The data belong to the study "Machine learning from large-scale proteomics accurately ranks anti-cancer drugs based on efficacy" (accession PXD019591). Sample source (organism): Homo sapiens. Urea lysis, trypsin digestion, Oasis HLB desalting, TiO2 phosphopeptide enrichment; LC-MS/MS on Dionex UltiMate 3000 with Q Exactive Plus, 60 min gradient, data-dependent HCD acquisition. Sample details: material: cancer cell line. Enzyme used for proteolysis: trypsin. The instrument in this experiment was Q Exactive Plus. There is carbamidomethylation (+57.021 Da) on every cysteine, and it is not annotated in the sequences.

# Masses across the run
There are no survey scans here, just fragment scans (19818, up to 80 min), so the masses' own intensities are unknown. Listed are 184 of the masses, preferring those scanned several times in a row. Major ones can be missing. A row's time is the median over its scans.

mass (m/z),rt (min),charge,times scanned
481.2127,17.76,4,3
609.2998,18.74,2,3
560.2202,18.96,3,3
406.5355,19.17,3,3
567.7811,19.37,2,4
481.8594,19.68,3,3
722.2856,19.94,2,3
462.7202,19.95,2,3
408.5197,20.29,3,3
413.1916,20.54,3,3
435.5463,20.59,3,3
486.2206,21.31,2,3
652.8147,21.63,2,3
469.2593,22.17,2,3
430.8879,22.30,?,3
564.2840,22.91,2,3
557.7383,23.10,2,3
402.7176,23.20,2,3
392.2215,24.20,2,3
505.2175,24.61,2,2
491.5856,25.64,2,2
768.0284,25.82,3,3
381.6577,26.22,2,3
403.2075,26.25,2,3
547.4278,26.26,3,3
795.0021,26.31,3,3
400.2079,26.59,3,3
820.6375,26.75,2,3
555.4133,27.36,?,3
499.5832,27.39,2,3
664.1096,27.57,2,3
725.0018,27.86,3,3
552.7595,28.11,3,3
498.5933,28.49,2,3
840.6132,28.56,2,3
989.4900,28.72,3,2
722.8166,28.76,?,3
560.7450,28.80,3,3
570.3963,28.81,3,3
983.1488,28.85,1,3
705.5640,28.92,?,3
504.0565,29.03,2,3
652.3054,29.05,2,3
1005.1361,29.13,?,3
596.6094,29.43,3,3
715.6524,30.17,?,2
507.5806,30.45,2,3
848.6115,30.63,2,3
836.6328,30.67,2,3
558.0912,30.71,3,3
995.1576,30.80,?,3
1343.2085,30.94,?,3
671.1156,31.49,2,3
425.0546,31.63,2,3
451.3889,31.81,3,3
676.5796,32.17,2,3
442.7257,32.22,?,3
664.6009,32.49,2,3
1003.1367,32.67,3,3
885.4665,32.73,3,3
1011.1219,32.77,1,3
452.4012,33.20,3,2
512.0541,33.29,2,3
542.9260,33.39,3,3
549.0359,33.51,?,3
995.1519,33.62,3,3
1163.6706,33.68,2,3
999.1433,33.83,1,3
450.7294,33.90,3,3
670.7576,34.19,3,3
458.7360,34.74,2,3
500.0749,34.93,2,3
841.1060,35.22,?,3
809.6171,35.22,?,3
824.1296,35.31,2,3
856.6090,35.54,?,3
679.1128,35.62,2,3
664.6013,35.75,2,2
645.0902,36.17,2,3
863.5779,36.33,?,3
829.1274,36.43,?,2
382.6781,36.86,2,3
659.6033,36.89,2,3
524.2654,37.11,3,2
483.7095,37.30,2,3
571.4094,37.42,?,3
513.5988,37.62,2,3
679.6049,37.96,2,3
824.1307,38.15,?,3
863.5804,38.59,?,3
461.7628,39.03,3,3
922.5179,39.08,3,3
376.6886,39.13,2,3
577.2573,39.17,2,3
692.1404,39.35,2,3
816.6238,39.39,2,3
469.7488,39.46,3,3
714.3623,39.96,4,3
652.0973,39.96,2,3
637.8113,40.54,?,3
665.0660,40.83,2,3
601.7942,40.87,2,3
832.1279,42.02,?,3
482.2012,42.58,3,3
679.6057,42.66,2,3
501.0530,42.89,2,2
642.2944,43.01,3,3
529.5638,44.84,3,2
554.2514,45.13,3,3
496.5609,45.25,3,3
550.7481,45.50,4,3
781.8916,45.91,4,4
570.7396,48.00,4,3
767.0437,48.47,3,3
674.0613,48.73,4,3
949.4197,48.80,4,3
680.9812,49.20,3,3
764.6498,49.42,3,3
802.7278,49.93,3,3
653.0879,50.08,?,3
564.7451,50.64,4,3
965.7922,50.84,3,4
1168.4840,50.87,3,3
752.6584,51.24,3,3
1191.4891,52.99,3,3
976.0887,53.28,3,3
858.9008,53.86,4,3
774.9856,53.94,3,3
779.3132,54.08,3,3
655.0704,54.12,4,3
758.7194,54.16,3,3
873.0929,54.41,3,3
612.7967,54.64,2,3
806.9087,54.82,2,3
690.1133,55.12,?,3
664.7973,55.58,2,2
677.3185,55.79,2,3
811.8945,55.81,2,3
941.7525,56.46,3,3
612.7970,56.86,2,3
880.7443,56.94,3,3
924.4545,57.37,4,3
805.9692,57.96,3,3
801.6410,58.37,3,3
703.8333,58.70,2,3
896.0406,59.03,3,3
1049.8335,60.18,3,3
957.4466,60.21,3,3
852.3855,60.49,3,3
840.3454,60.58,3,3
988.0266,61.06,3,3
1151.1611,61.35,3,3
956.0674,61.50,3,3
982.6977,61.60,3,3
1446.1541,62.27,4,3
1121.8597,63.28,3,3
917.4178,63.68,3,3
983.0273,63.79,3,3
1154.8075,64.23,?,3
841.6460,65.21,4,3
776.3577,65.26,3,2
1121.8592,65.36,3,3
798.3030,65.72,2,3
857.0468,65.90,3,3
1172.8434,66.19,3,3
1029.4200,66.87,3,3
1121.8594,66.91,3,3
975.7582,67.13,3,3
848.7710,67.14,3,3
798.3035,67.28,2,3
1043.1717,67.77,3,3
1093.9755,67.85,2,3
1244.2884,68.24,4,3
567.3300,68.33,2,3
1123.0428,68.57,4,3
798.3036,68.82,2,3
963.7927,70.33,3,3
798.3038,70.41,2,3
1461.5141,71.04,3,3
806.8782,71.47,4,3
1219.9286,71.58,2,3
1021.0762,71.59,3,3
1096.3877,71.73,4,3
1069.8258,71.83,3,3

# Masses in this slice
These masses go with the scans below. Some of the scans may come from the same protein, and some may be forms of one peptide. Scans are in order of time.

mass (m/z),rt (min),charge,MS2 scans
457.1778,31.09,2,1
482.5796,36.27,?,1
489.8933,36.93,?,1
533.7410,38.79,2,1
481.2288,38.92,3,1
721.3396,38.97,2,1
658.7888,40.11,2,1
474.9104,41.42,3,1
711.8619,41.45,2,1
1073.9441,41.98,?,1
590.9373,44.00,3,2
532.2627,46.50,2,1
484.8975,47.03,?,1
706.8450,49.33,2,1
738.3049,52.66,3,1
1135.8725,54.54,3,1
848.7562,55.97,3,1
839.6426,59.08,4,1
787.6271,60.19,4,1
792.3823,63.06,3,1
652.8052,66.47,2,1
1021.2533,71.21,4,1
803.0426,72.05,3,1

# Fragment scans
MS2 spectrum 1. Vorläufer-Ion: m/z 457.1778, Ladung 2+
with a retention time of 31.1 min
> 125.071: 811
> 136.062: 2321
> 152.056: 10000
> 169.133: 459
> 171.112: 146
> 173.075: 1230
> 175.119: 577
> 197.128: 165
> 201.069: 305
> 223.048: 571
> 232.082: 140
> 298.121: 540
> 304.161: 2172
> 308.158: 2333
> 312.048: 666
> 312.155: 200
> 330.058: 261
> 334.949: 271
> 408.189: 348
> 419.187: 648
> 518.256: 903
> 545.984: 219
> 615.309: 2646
Peak labels: 175.119 y1 +R, 304.161 y2 +E, 419.187 y3 +D, 518.256 y4 +V, 615.309 y5 +P, 308.158 y5²⁺, 201.069 b2-H3PO4, 298.121 b3-H3PO4, 408.189 prec-H3PO4²⁺, 312.155 int PVD
Candidates, best first:
* S[+79.9663]MPVDER (0.99)

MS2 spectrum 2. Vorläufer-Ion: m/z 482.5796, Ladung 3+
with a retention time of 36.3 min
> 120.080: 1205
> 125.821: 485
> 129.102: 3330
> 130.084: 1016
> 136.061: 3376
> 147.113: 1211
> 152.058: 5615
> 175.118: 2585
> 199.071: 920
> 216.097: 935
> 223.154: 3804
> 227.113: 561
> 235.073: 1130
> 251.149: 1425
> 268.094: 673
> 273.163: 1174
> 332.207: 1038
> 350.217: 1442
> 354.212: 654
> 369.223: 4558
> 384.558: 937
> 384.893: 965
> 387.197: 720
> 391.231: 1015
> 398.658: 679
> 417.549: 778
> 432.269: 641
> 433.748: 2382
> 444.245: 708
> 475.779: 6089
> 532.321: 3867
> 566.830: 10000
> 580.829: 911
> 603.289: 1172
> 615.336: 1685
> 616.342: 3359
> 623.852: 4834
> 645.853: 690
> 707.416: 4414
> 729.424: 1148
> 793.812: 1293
Peak labels: 175.118 y1 +R, 369.223 y3 +PP, 707.416 y7, 354.212 y7²⁺, 475.779 y9²⁺ +SR, 532.321 y10²⁺ +L, 216.097 b2 +TN, 566.830 y11-H3PO4²⁺, 623.852 y12-H3PO4²⁺, 199.071 b2-NH3
Candidates, best first:
* TNS[+79.9663]LSRPGALPPR (0.99)

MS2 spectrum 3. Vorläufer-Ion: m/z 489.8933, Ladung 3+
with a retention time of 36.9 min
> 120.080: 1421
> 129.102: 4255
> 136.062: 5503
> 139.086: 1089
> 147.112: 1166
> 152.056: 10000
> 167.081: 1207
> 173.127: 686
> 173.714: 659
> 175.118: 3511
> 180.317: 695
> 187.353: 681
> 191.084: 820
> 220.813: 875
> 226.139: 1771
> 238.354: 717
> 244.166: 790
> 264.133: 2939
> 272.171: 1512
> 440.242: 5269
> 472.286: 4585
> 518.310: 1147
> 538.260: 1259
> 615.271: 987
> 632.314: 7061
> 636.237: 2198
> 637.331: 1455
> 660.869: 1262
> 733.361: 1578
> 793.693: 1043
Peak labels: 175.118 y1 +R, 272.171 y2 +P, 472.286 y4 +SL, 632.314 y5 +C, 733.361 y6 +T, 538.260 y10²⁺, 636.237 b6, 637.331 b7-H3PO4
Candidates, best first:
* KS[+79.9663]PGADVTCSLPR (0.99)

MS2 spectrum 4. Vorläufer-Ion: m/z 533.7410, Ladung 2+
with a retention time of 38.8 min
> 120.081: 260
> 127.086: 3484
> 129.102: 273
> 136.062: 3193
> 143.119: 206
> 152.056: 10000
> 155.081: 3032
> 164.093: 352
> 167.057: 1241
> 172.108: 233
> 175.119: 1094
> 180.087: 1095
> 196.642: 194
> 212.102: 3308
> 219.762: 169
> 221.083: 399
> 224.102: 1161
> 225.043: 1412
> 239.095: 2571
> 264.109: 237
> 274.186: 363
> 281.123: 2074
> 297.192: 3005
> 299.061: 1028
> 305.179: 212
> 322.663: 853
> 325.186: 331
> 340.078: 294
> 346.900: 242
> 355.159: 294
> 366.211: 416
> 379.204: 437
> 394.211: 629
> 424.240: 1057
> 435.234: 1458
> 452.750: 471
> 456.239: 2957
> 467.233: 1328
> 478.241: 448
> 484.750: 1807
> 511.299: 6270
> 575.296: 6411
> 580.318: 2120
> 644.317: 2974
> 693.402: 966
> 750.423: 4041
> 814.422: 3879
Peak labels: 175.119 y1 +R, 274.186 y2 +V, 478.241 y4 +GM[+15.9949], 575.296 y5 +P, 155.081 b2 +GP, 212.102 b3 +G, 325.186 b4 +L, 511.299 y5-CH4SO, 644.317 y6-H3PO4, 322.663 y6-H3PO4²⁺, 379.204 y7-H3PO4²⁺, 814.422 y8-H3PO4, 456.239 y9-H3PO4²⁺, 394.211 b5-H3PO4, 127.086 a2, 297.192 a4, 484.750 prec-H3PO4²⁺
Candidates, best first:
* GPGLS[+79.9663]PGM[+15.9949]VR (0.95)

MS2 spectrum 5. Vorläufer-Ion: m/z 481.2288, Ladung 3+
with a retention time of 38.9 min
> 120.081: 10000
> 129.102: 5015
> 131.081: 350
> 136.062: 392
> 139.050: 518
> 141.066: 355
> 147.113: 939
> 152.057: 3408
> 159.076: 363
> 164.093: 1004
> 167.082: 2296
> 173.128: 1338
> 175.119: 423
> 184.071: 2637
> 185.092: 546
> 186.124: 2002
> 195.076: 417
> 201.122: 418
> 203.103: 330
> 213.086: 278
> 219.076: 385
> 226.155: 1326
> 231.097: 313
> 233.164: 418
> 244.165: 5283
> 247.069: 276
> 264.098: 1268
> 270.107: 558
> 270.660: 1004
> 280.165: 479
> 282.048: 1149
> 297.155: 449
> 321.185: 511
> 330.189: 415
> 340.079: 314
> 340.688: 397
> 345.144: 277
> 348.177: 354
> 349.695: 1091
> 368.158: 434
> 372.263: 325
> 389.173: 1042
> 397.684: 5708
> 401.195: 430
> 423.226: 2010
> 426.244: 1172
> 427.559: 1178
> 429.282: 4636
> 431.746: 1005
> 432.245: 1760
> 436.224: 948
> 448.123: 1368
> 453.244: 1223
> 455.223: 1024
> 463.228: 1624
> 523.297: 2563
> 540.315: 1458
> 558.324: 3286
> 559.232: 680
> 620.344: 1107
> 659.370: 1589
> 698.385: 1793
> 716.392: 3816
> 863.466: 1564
Peak labels: 147.113 y1 +K, 244.165 y2 +P, 372.263 y3 +K, 429.282 y4 +G, 558.324 y5 +E, 659.370 y6 +T, 330.189 y6²⁺, 716.392 y7 +G, 863.466 y8 +F, 282.048 b2 +NS[+79.9663], 129.102 y1-H2O, 226.155 y2-H2O, 540.315 y5-H2O, 270.660 y5-H2O²⁺, 321.185 y6-H2O²⁺, 698.385 y7-H2O, 349.695 y7-H2O²⁺, 423.226 y8-H2O²⁺, 184.071 b2-H3PO4, 368.158 b4-H3PO4, 448.123 b4-H2O, 131.081 int GT-CO, 141.066 int GT-H2O, 159.076 int GT, 167.082 int PS-H2O, 173.128 int SL-CO, 185.092 int PS, 186.124 int GK, 201.122 int SL, 203.103 int TE-CO, 213.086 int TE-H2O, 231.097 int TE, 120.081 imm. F
Candidates, best first:
* NS[+79.9663]PSLFGTEGKPK (0.98)

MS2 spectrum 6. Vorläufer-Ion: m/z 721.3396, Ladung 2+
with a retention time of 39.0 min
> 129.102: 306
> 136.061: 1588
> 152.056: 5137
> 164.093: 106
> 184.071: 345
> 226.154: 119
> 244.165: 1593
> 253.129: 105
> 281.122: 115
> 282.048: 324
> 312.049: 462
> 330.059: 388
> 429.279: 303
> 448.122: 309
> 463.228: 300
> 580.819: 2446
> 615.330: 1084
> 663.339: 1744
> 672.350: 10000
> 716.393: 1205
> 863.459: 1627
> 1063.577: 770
Same neutral mass as scan 5, at another charge and at about the same time. Recurring here: scan 5's b2, y2, y4, y7 and y8.
Peak labels: 244.165 y2 +PK, 429.279 y4 +GK, 716.393 y7 +GTE, 863.459 y8 +F, 1063.577 y10 +SL, 580.819 y11²⁺ +P, 282.048 b2 +NS[+79.9663], 129.102 y1-H2O, 226.154 y2-H2O, 615.330 y12-H3PO4²⁺, 184.071 b2-H3PO4, 281.122 b3-H3PO4, 448.122 b4-H2O, 672.350 prec-H3PO4²⁺
Candidates, best first:
* NS[+79.9663]PSLFGTEGKPK (0.99)

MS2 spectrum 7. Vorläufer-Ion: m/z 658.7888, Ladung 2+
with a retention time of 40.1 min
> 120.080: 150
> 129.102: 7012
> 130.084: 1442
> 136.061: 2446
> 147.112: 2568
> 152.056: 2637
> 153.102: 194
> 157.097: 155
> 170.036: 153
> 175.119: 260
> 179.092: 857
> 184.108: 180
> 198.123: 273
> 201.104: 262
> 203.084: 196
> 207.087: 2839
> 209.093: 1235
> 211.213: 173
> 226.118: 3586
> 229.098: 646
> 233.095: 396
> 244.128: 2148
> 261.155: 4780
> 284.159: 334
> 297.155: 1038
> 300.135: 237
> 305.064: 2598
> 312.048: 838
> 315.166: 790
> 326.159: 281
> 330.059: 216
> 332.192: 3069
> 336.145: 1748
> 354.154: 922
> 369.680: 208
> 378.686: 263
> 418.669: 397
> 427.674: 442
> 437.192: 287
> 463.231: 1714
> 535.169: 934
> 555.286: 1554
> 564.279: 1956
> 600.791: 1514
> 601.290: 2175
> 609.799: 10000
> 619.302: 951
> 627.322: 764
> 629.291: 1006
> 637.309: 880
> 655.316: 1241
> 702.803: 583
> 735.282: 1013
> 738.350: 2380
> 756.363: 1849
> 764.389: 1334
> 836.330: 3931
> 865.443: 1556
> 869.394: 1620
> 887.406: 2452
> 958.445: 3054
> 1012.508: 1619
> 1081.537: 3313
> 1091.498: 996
Peak labels: 147.112 y1 +K, 261.155 y2 +N, 332.192 y3 +A, 463.231 y4 +M, 564.279 y5 +T, 764.389 y7 +SL, 865.443 y8 +T, 1012.508 y9 +F, 305.064 b2 +HS[+79.9663], 427.674 b7²⁺, 129.102 y1-H2O, 130.084 y1-NH3, 244.128 y2-NH3, 315.166 y3-NH3, 1081.537 y10-H3PO4, 207.087 b2-H3PO4, 354.154 b3-H3PO4, 535.169 b4-H2O, 655.316 b6-H3PO4, 735.282 b6-H2O, 756.363 b7-H3PO4, 836.330 b7-H2O, 378.686 b7-H3PO4²⁺, 418.669 b7-H2O²⁺, 887.406 b8-H3PO4, 958.445 b9-H3PO4, 609.799 prec-H3PO4²⁺, 203.084 int MA, 233.095 int TM, 120.080 imm. F
Candidates, best first:
* HS[+79.9663]FTSLTMANK (0.99)

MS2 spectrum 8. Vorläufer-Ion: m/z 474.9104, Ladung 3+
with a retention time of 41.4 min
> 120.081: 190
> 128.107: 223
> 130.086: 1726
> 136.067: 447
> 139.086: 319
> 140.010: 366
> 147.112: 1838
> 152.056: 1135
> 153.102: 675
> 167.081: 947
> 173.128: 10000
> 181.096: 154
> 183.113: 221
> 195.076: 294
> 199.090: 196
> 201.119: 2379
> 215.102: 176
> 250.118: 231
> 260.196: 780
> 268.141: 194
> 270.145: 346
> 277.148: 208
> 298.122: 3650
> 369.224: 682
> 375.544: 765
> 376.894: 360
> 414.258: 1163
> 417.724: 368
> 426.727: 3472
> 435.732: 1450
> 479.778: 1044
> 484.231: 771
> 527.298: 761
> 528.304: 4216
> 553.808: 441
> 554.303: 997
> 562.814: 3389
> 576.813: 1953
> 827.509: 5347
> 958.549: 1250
Peak labels: 147.112 y1 +K, 260.196 y2 +L, 827.509 y7, 414.258 y7²⁺, 958.549 y8 +M, 479.778 y8²⁺, 528.304 y9²⁺ +P, 130.086 y1-NH3, 562.814 y10-H3PO4²⁺, 183.113 b2-H2O, 270.145 b3-H3PO4, 173.128 a2
Candidates, best first:
* SLS[+79.9663]PMSQRPVLK (0.98)

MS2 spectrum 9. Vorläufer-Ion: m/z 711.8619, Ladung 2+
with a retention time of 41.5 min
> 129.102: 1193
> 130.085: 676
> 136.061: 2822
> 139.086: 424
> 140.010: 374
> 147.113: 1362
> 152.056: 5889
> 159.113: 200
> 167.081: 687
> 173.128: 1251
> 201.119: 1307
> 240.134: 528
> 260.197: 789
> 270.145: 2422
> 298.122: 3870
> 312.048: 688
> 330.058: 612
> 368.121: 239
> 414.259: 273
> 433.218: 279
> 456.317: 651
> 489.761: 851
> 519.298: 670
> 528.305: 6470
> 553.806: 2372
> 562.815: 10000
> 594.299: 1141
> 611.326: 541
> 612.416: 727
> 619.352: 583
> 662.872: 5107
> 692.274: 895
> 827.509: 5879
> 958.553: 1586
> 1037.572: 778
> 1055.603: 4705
The same neutral mass as scan 8, in a different charge state and at about the same time. The peaks in common include that scan's y1, y2, y7, y7²⁺, y8 and y9²⁺.
Peak labels: 147.113 y1 +K, 260.197 y2 +L, 456.317 y4 +PV, 612.416 y5 +R, 827.509 y7 +SQ, 414.259 y7²⁺, 958.553 y8 +M, 1055.603 y9 +P, 528.305 y9²⁺, 368.121 b3 +SLS[+79.9663], 129.102 y1-H2O, 130.085 y1-NH3, 519.298 y9-H2O²⁺, 562.815 y10-H3PO4²⁺, 619.352 y11-H3PO4²⁺, 270.145 b3-H3PO4, 173.128 a2, 662.872 prec-H3PO4²⁺
Candidates, best first:
* SLS[+79.9663]PMSQRPVLK (0.99)

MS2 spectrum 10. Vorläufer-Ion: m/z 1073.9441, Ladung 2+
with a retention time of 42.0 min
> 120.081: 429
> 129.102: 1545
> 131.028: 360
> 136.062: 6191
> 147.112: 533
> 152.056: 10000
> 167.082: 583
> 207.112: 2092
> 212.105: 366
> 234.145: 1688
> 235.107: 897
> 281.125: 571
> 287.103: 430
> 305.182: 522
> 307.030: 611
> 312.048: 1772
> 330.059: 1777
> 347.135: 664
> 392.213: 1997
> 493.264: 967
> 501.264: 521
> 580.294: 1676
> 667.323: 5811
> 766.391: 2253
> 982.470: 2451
Peak labels: 147.112 y1 +K, 234.145 y2 +S, 305.182 y3 +A, 392.213 y4 +S, 493.264 y5 +T, 580.294 y6 +S, 667.323 y7 +S, 766.391 y8 +V, 982.470 y10 +SE, 235.107 b2 +SF, 129.102 y1-H2O, 207.112 a2, 120.081 imm. F
Candidates, best first:
* SFNYS[+79.9663]PNSSTSEVSSTSASK (0.55)
* SFNYSPNS[+79.9663]STSEVSSTSASK (0.20)
* SFNYSPNSS[+79.9663]TSEVSSTSASK (0.15)
Same sequence; the site is what is uncertain.

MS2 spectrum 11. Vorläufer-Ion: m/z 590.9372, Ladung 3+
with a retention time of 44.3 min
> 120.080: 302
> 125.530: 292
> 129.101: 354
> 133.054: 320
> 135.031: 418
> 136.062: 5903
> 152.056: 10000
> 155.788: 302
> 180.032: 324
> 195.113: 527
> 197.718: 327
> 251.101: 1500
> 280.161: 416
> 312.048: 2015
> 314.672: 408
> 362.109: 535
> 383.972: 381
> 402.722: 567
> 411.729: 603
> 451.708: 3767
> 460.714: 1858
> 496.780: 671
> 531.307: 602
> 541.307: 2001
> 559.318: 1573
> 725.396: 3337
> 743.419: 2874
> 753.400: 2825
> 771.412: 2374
Peak labels: 559.318 y5, 280.161 y5²⁺, 460.714 y8²⁺ +PPS[+79.9663], 541.307 y5-H2O, 314.672 y6-H3PO4²⁺, 725.396 y7-H3PO4, 411.729 y8-H3PO4²⁺, 451.708 y8-H2O²⁺, 753.400 b7-H3PO4, 362.109 int PPS[+79.9663]
Candidates, best first:
* YPRPAS[+79.9663]VPPS[+79.9663]PSLSR (0.85)
* something unlisted (0.15)

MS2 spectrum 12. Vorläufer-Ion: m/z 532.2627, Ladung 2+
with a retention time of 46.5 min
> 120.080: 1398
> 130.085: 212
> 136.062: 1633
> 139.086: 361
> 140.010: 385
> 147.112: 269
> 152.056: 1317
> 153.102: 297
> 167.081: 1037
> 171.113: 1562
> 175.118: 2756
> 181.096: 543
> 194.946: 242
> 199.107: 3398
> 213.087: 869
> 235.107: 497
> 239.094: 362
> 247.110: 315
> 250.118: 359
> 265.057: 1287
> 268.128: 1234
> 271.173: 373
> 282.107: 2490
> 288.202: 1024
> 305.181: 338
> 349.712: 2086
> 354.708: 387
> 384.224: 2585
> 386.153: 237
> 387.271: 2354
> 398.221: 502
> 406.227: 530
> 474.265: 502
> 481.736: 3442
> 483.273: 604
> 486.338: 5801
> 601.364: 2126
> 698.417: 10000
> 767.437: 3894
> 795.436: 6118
Peak labels: 175.118 y1 +R, 288.202 y2 +L, 387.271 y3 +V, 486.338 y4 +V, 601.364 y5 +D, 698.417 y6 +P, 349.712 y6²⁺, 481.736 y8²⁺ +PS[+79.9663], 199.107 b2 +TP, 271.173 y2-NH3, 767.437 y7-H3PO4, 384.224 y7-H3PO4²⁺, 181.096 b2-H2O, 268.128 b3-H3PO4, 171.113 a2, 483.273 prec-H3PO4²⁺, 213.087 int PD, 265.057 int PS[+79.9663]
Candidates, best first:
* TPS[+79.9663]PDVVLR (0.99)

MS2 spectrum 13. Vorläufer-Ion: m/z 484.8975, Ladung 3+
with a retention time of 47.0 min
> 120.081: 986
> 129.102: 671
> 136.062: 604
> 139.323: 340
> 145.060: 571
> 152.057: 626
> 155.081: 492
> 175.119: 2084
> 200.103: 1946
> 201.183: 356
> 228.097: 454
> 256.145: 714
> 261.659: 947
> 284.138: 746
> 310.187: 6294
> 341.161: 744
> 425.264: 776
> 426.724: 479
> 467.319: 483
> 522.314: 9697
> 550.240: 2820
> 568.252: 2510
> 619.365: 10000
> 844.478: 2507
Peak labels: 175.119 y1 +R, 425.264 y3 +LH, 522.314 y4 +P, 261.659 y4²⁺, 619.365 y5 +P, 310.187 y5²⁺, 844.478 y8 +GPA, 145.060 b2 +GS, 228.097 b3-H3PO4, 568.252 b6-H3PO4, 155.081 int GP, 256.145 int PW-CO, 284.138 int PW, 341.161 int PWG
Candidates, best first:
* GST[+79.9663]PWGPAPPLHR (0.90)
* GS[+79.9663]TPWGPAPPLHR (0.05)
Same sequence; the site is what is uncertain.

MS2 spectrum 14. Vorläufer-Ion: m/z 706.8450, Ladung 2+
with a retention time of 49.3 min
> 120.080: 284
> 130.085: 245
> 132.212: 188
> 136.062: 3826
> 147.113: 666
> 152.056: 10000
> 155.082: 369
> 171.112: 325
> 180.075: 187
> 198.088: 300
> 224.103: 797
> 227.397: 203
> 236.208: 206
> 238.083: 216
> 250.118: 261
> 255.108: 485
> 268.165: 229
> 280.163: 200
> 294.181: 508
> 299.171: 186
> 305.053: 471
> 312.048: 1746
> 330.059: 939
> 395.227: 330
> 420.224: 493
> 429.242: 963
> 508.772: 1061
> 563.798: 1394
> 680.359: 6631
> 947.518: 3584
Peak labels: 147.113 y1 +K, 294.181 y2 +F, 395.227 y3 +T, 680.359 y6 +PST, 947.518 y9 +PGL, 171.112 b2 +IG, 299.171 b3 +Q, 130.085 y1-NH3, 508.772 y10-H3PO4²⁺, 268.165 int PGL, 120.080 imm. F
Candidates, best first:
* IGQS[+79.9663]PGLPSTTFK (0.99)

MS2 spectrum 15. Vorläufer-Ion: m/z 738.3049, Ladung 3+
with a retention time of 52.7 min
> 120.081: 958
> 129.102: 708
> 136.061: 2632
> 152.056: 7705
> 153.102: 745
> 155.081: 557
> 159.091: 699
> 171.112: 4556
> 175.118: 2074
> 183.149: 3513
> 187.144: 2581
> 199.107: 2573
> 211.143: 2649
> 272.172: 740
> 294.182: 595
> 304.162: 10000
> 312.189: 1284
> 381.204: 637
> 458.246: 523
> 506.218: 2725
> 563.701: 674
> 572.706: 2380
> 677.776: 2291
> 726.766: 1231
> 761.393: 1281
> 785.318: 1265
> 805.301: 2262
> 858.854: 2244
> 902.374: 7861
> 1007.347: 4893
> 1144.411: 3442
Peak labels: 175.118 y1 +R, 304.162 y2 +E, 506.218 y4 +SD, 726.766 y12²⁺, 199.107 b2 +TP, 312.189 b3 +L, 805.301 y7-H3PO4, 1007.347 y9-H3PO4, 1144.411 y10-H3PO4, 572.706 y10-H3PO4²⁺, 677.776 y12-H3PO4²⁺, 785.318 y14-H3PO4²⁺, 858.854 y15-H3PO4²⁺, 902.374 y16-H3PO4²⁺, 294.182 b3-H2O, 171.112 a2, 183.149 int PL-CO, 211.143 int PL, 120.081 imm. F
Candidates, best first:
* TPLSFTNPLHSDDS[+79.9663]DSDER (0.90)
* TPLSFTNPLHS[+79.9663]DDSDSDER (0.05)
Same sequence; the site is what is uncertain.

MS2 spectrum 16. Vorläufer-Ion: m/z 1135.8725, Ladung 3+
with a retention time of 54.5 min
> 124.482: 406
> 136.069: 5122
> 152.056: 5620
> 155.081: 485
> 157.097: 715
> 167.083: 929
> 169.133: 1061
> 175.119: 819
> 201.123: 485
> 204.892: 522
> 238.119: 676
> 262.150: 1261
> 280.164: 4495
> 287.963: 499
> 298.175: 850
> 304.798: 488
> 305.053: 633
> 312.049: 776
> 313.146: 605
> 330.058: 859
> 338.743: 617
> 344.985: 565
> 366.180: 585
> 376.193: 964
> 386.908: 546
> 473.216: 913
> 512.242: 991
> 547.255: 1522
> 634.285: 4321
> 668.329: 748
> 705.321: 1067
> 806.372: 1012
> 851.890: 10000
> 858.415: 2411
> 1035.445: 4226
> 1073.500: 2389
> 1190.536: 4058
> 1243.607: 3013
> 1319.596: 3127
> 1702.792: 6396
Peak labels: 175.119 y1 +R, 262.150 y2 +S, 376.193 y3 +N, 547.255 y5 +GN, 634.285 y6 +S, 705.321 y7 +A, 806.372 y8 +T, 1035.445 y10 +NN[+0.9840], 1319.596 y13 +QGV, 1702.792 y18, 851.890 y18²⁺, 1243.607 b14, 473.216 y4-NH3, 1073.500 y22-NH3²⁺, 155.081 int PG, 157.097 int GV, 201.123 int IS, 280.164 int PVT-H2O, 298.175 int PVT, 512.242 int PSAGAQ
Candidates, best first:
* GIPGFGNTGNISGAPVTYPSAGAQGVNN[+0.9840]TASGNNSR (0.50)
* GIPGFGNTGNISGAPVTYPSAGAQGVN[+0.9840]NTASGNNSR (0.35)
* something unlisted (0.15)
Same sequence; the site is what is uncertain.

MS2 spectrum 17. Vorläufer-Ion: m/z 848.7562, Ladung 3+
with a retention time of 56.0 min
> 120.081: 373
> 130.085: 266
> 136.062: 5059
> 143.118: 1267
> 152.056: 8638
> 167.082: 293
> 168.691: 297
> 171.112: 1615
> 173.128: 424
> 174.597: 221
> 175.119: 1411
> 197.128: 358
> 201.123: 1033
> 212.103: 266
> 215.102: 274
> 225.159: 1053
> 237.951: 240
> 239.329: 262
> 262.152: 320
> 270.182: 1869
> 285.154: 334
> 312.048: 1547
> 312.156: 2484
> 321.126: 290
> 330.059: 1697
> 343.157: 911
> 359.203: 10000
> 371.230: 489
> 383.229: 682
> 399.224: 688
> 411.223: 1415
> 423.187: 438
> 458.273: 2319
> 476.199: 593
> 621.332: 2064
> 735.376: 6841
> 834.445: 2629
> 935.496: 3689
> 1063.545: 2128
Peak labels: 175.119 y1 +R, 262.152 y2 +S, 359.203 y3 +P, 458.273 y4 +V, 621.332 y5 +Y, 735.376 y6 +N, 834.445 y7 +V, 935.496 y8 +T, 1063.545 y9 +Q, 171.112 b2 +GL, 270.182 b3 +V, 399.224 b4 +E, 143.118 a2, 371.230 a4, 173.128 int TV-CO, 197.128 int PV, 201.123 int TV, 215.102 int VD, 312.156 int PVD, 411.223 int PVDV
Candidates, best first:
* GLVEPVDVVDNADGTQTVNYVPSR (0.99)

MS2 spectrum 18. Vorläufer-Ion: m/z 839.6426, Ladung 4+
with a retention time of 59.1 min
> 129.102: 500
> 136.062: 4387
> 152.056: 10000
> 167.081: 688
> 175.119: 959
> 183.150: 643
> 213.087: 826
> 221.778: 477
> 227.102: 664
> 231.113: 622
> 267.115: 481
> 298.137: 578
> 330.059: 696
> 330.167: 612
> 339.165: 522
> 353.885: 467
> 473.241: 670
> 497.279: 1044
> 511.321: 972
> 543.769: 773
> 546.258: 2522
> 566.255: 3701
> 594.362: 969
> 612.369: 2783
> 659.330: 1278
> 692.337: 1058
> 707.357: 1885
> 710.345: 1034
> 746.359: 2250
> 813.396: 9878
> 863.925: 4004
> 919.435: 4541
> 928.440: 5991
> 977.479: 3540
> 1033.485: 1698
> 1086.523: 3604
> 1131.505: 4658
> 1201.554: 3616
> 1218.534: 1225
Peak labels: 175.119 y1 +R, 1086.523 y9, 543.769 y9²⁺, 1201.554 y10 +D, 707.357 y12²⁺ +LV, 813.396 y14²⁺ +PD, 863.925 y15²⁺ +T, 928.440 y16²⁺ +E, 710.345 b6, 919.435 y16-H2O²⁺, 1033.485 y18-NH3²⁺, 511.321 b5-H3PO4, 612.369 b6-H3PO4, 692.337 b6-H2O, 213.087 int PD, 330.167 int VET
Candidates, best first:
* KTVS[+79.9663]LTPS[+79.9663]PTTQVETPDLVDHDNTSPLFR (0.25)
* KTVSLT[+79.9663]PS[+79.9663]PTTQVETPDLVDHDNTSPLFR (0.25)
* KT[+79.9663]VSLTPS[+79.9663]PTTQVETPDLVDHDNTSPLFR (0.20)
* something unlisted (0.30)
Same sequence; the site is what is uncertain.

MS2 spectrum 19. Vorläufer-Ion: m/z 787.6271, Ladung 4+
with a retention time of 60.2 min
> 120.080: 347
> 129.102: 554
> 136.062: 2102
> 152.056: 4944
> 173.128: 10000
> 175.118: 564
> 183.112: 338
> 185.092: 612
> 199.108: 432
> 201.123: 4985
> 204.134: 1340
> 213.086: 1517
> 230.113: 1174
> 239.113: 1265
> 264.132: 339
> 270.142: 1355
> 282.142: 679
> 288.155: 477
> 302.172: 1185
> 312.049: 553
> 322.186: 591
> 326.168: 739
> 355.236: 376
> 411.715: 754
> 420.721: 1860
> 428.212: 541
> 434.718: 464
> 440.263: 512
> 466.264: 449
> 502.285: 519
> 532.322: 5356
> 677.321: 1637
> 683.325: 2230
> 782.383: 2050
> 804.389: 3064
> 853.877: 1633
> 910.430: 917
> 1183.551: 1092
Peak labels: 175.118 y1 +R, 322.186 y2 +F, 532.322 y4 +PL, 201.123 b2 +TV, 288.155 b3 +S, 502.285 b5 +LT, 1183.551 y10-H3PO4, 804.389 y14-H3PO4²⁺, 183.112 b2-H2O, 270.142 b3-H2O, 173.128 a2, 185.092 int PS, 199.108 int TP, 213.086 int PD, 230.113 int TQ, 264.132 int PSP-H2O, 282.142 int PSP, 302.172 int SLT, 326.168 int PDL, 428.212 int PTTQ, 677.321 int PDLVDH, 120.080 imm. F
Candidates, best first:
* TVSLTPSPTTQVETPDLVDHDNTS[+79.9663]PLFR (0.75)
* TVSLTPSPTTQVETPDLVDHDNT[+79.9663]SPLFR (0.10)
Same sequence; the site is what is uncertain.

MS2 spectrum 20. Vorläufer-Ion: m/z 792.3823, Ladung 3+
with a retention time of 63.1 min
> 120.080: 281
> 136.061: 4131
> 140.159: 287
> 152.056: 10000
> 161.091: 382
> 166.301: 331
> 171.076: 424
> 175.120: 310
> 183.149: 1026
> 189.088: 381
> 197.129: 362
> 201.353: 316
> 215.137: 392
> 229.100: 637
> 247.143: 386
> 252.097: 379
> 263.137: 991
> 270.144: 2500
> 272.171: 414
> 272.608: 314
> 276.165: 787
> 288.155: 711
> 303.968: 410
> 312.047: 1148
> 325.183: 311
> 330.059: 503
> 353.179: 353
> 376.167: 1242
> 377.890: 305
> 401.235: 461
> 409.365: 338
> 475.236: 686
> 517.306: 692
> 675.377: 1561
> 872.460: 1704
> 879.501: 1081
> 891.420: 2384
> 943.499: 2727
Peak labels: 175.120 y1 +R, 276.165 y2 +T, 517.306 y4 +LQ, 675.377 y6 +GT, 189.088 b2 +ST, 288.155 b3 +V, 401.235 b4 +L, 872.460 y8-H3PO4, 943.499 y9-H3PO4, 171.076 b2-H2O, 270.144 b3-H2O, 161.091 a2, 376.167 int PMF, 475.236 int PMFV, 120.080 imm. F
Candidates, best first:
* STVLTPMFVETQAS[+79.9663]QGTLQTR (0.90)

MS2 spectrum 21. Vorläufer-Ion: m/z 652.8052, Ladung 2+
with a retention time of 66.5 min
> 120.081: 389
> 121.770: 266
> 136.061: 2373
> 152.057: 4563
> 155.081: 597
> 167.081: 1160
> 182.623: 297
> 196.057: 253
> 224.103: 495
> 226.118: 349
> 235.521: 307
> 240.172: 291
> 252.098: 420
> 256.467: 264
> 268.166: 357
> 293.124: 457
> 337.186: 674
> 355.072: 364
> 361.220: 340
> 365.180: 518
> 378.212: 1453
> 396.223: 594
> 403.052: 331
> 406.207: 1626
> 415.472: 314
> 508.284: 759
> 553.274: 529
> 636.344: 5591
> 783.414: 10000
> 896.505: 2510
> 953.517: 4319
Peak labels: 361.220 y3 +SVR, 508.284 y4 +F, 636.344 y6 +GA, 783.414 y7 +F, 896.505 y8 +L, 953.517 y9 +G, 155.081 int PG, 268.166 int PGL, 120.081 imm. F
Candidates, best first:
* SS[+79.9663]PGLFGAFSVR (0.55)
* S[+79.9663]SPGLFGAFSVR (0.40)
Same sequence; the site is what is uncertain.

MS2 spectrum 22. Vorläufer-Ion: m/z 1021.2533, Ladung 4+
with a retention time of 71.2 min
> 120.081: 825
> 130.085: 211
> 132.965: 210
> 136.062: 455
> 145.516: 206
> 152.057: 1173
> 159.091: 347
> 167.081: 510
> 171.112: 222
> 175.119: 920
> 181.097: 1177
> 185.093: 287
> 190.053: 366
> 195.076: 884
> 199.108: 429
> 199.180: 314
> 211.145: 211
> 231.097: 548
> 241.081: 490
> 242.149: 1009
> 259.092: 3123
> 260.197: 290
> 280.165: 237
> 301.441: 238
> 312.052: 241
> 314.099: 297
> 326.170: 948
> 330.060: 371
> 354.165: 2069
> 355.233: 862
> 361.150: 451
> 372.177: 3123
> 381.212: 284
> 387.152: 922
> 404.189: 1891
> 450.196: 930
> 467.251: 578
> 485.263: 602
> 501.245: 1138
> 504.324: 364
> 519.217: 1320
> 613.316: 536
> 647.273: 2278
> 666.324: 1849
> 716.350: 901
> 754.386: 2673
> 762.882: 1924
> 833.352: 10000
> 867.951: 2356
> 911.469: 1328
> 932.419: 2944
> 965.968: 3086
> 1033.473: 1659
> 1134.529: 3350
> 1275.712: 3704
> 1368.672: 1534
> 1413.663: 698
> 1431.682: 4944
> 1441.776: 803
Peak labels: 175.119 y1 +R, 404.189 y3 +ND, 519.217 y4 +D, 647.273 y5 +Q, 833.352 y6 +W, 932.419 y7 +V, 1033.473 y8 +T, 1134.529 y9 +T, 1431.682 y12 +PTV, 716.350 y12²⁺, 965.968 y17²⁺, 259.092 b2 +EE, 372.177 b3 +I, 485.263 b4 +L, 613.316 b5 +Q, 1413.663 y12-H2O, 241.081 b2-H2O, 354.165 b3-H2O, 467.251 b4-H2O, 231.097 a2, 167.081 int PS-H2O, 171.112 int PT-CO, 181.097 int PT-H2O, 185.093 int PS, 199.108 int PT, 211.145 int PI, 242.149 int LQ, 355.233 int ILQ, 120.081 imm. F, 159.091 imm. W
Candidates, best first:
* EEILQPPEPHPVPPILT[+79.9663]PSPPSAFPTVTTVWQDNDR (0.45)
* EEILQPPEPHPVPPILTPS[+79.9663]PPSAFPTVTTVWQDNDR (0.45)
Same sequence; the site is what is uncertain.

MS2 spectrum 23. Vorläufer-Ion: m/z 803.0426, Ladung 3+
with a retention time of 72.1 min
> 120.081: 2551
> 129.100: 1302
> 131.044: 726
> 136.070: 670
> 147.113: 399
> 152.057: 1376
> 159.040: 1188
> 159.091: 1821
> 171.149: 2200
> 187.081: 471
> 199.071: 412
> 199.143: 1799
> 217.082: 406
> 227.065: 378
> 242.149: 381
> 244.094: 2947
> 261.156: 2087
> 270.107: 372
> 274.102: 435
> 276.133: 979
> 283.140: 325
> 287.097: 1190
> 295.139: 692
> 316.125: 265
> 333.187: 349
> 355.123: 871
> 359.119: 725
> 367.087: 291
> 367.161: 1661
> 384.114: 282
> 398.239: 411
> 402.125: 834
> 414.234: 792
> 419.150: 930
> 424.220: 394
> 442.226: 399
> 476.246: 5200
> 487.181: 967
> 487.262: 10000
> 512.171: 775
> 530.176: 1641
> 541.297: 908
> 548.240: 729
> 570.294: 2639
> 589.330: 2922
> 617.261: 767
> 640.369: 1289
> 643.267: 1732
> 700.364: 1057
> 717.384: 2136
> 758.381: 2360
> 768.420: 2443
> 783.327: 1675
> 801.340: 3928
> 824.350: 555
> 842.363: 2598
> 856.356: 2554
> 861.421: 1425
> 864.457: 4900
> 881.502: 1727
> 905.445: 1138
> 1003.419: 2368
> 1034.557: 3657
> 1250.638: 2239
Peak labels: 147.113 y1 +K, 261.156 y2 +N, 476.246 y4 +SQ, 589.330 y5 +I, 717.384 y6 +Q, 864.457 y7 +F, 1034.557 y9 +GL, 1250.638 y11 +SE, 159.040 b1 +[+43.0058]-D, 287.097 b2 +Q, 402.125 b3 +D, 643.267 b5 +QL, 842.363 b7 +QA, 700.364 y6-NH3, 424.220 y7-NH3²⁺, 384.114 b3-H2O, 512.171 b4-H2O, 824.350 b7-H2O, 131.044 a1, 199.071 int ES-H2O, 217.082 int ES, 242.149 int QL, 244.094 int QD, 274.102 int SEG, 276.133 int FQ, 120.081 imm. F, 159.091 imm. W
Candidates, best first:
* [+43.0058]-DQDQLQAWESEGLFQISQNK (0.80)
* something unlisted (0.20)

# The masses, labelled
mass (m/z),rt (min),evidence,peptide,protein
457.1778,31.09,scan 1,S[+79.9663]MPVDER,RRAD
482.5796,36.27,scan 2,TNS[+79.9663]LSRPGALPPR,SH3KBP1
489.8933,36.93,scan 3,KS[+79.9663]PGADVTCSLPR,ATG2B
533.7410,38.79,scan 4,GPGLS[+79.9663]PGM[+15.9949]VR,FLNA
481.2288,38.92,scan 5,NS[+79.9663]PSLFGTEGKPK,SH3KBP1
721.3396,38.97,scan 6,NS[+79.9663]PSLFGTEGKPK,SH3KBP1
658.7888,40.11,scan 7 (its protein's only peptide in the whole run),HS[+79.9663]FTSLTMANK,SH3RF1 (rests on one peptide)
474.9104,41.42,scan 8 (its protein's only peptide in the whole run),SLS[+79.9663]PMSQRPVLK,DIAPH3 (rests on one peptide)
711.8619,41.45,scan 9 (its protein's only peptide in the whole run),SLS[+79.9663]PMSQRPVLK,DIAPH3 (rests on one peptide)
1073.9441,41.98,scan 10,SFNYS[+79.9663]PNSSTSEVSSTSASK (site uncertain),RPRD2
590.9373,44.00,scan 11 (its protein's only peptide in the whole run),YPRPAS[+79.9663]VPPS[+79.9663]PSLSR,GYS1 (rests on one peptide)
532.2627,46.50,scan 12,TPS[+79.9663]PDVVLR,LIMCH1
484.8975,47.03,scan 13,GST[+79.9663]PWGPAPPLHR (site uncertain),RRAD
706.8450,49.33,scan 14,IGQS[+79.9663]PGLPSTTFK,RPRD2
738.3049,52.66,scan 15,TPLSFTNPLHSDDS[+79.9663]DSDER (site uncertain),PTPN12
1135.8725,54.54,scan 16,GIPGFGNTGNISGAPVTYPSAGAQGVNN[+0.9840]TASGNNSR (site uncertain),DDX42
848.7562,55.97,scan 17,GLVEPVDVVDNADGTQTVNYVPSR,FLNA
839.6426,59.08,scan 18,KTVS[+79.9663]LTPS[+79.9663]PTTQVETPDLVDHDNTSPLFR (only a guess),"PTPN12, if the peptide is right"
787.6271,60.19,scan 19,TVSLTPSPTTQVETPDLVDHDNTS[+79.9663]PLFR (site uncertain),PTPN12
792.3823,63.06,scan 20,STVLTPMFVETQAS[+79.9663]QGTLQTR,PRKDC
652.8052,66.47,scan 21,SS[+79.9663]PGLFGAFSVR (site uncertain),RPRD2
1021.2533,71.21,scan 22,EEILQPPEPHPVPPILT[+79.9663]PSPPSAFPTVTTVWQDNDR (site uncertain),PTPN12
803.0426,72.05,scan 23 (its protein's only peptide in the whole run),[+43.0058]-DQDQLQAWESEGLFQISQNK (uncertain),"UAP1, if the peptide is right (rests on one peptide)"

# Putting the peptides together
- Scans 1 and 13: 2 peptides of GTP-binding protein RAD (RRAD, P55042). These scans cover residues 25-37 and 39-45 of its 308 residues.
- Scans 2, 5 and 6: 2 peptides of SH3 domain-containing kinase-binding protein 1 (SH3KBP1, Q96B97). These scans cover residues 408-420 and 586-598 of its 665 residues.
- Scans 4 and 17: 2 peptides of Filamin-A (FLNA, P21333). These scans cover residues 1455-1464 and 1492-1515 of its 2647 residues.
- Scans 10, 14 and 21: 3 peptides of Regulation of nuclear pre-mRNA domain-containing protein 2 (RPRD2, Q5VT52). These scans cover residues 589-608, 611-623 and 908-919 of its 1461 residues.
- Scans 15, 19 and 22: 3 peptides of Tyrosine-protein phosphatase non-receptor type 12 (PTPN12, Q05209). These scans cover residues 351-386 and 565-611 of its 780 residues. Scan 18 may belong here too.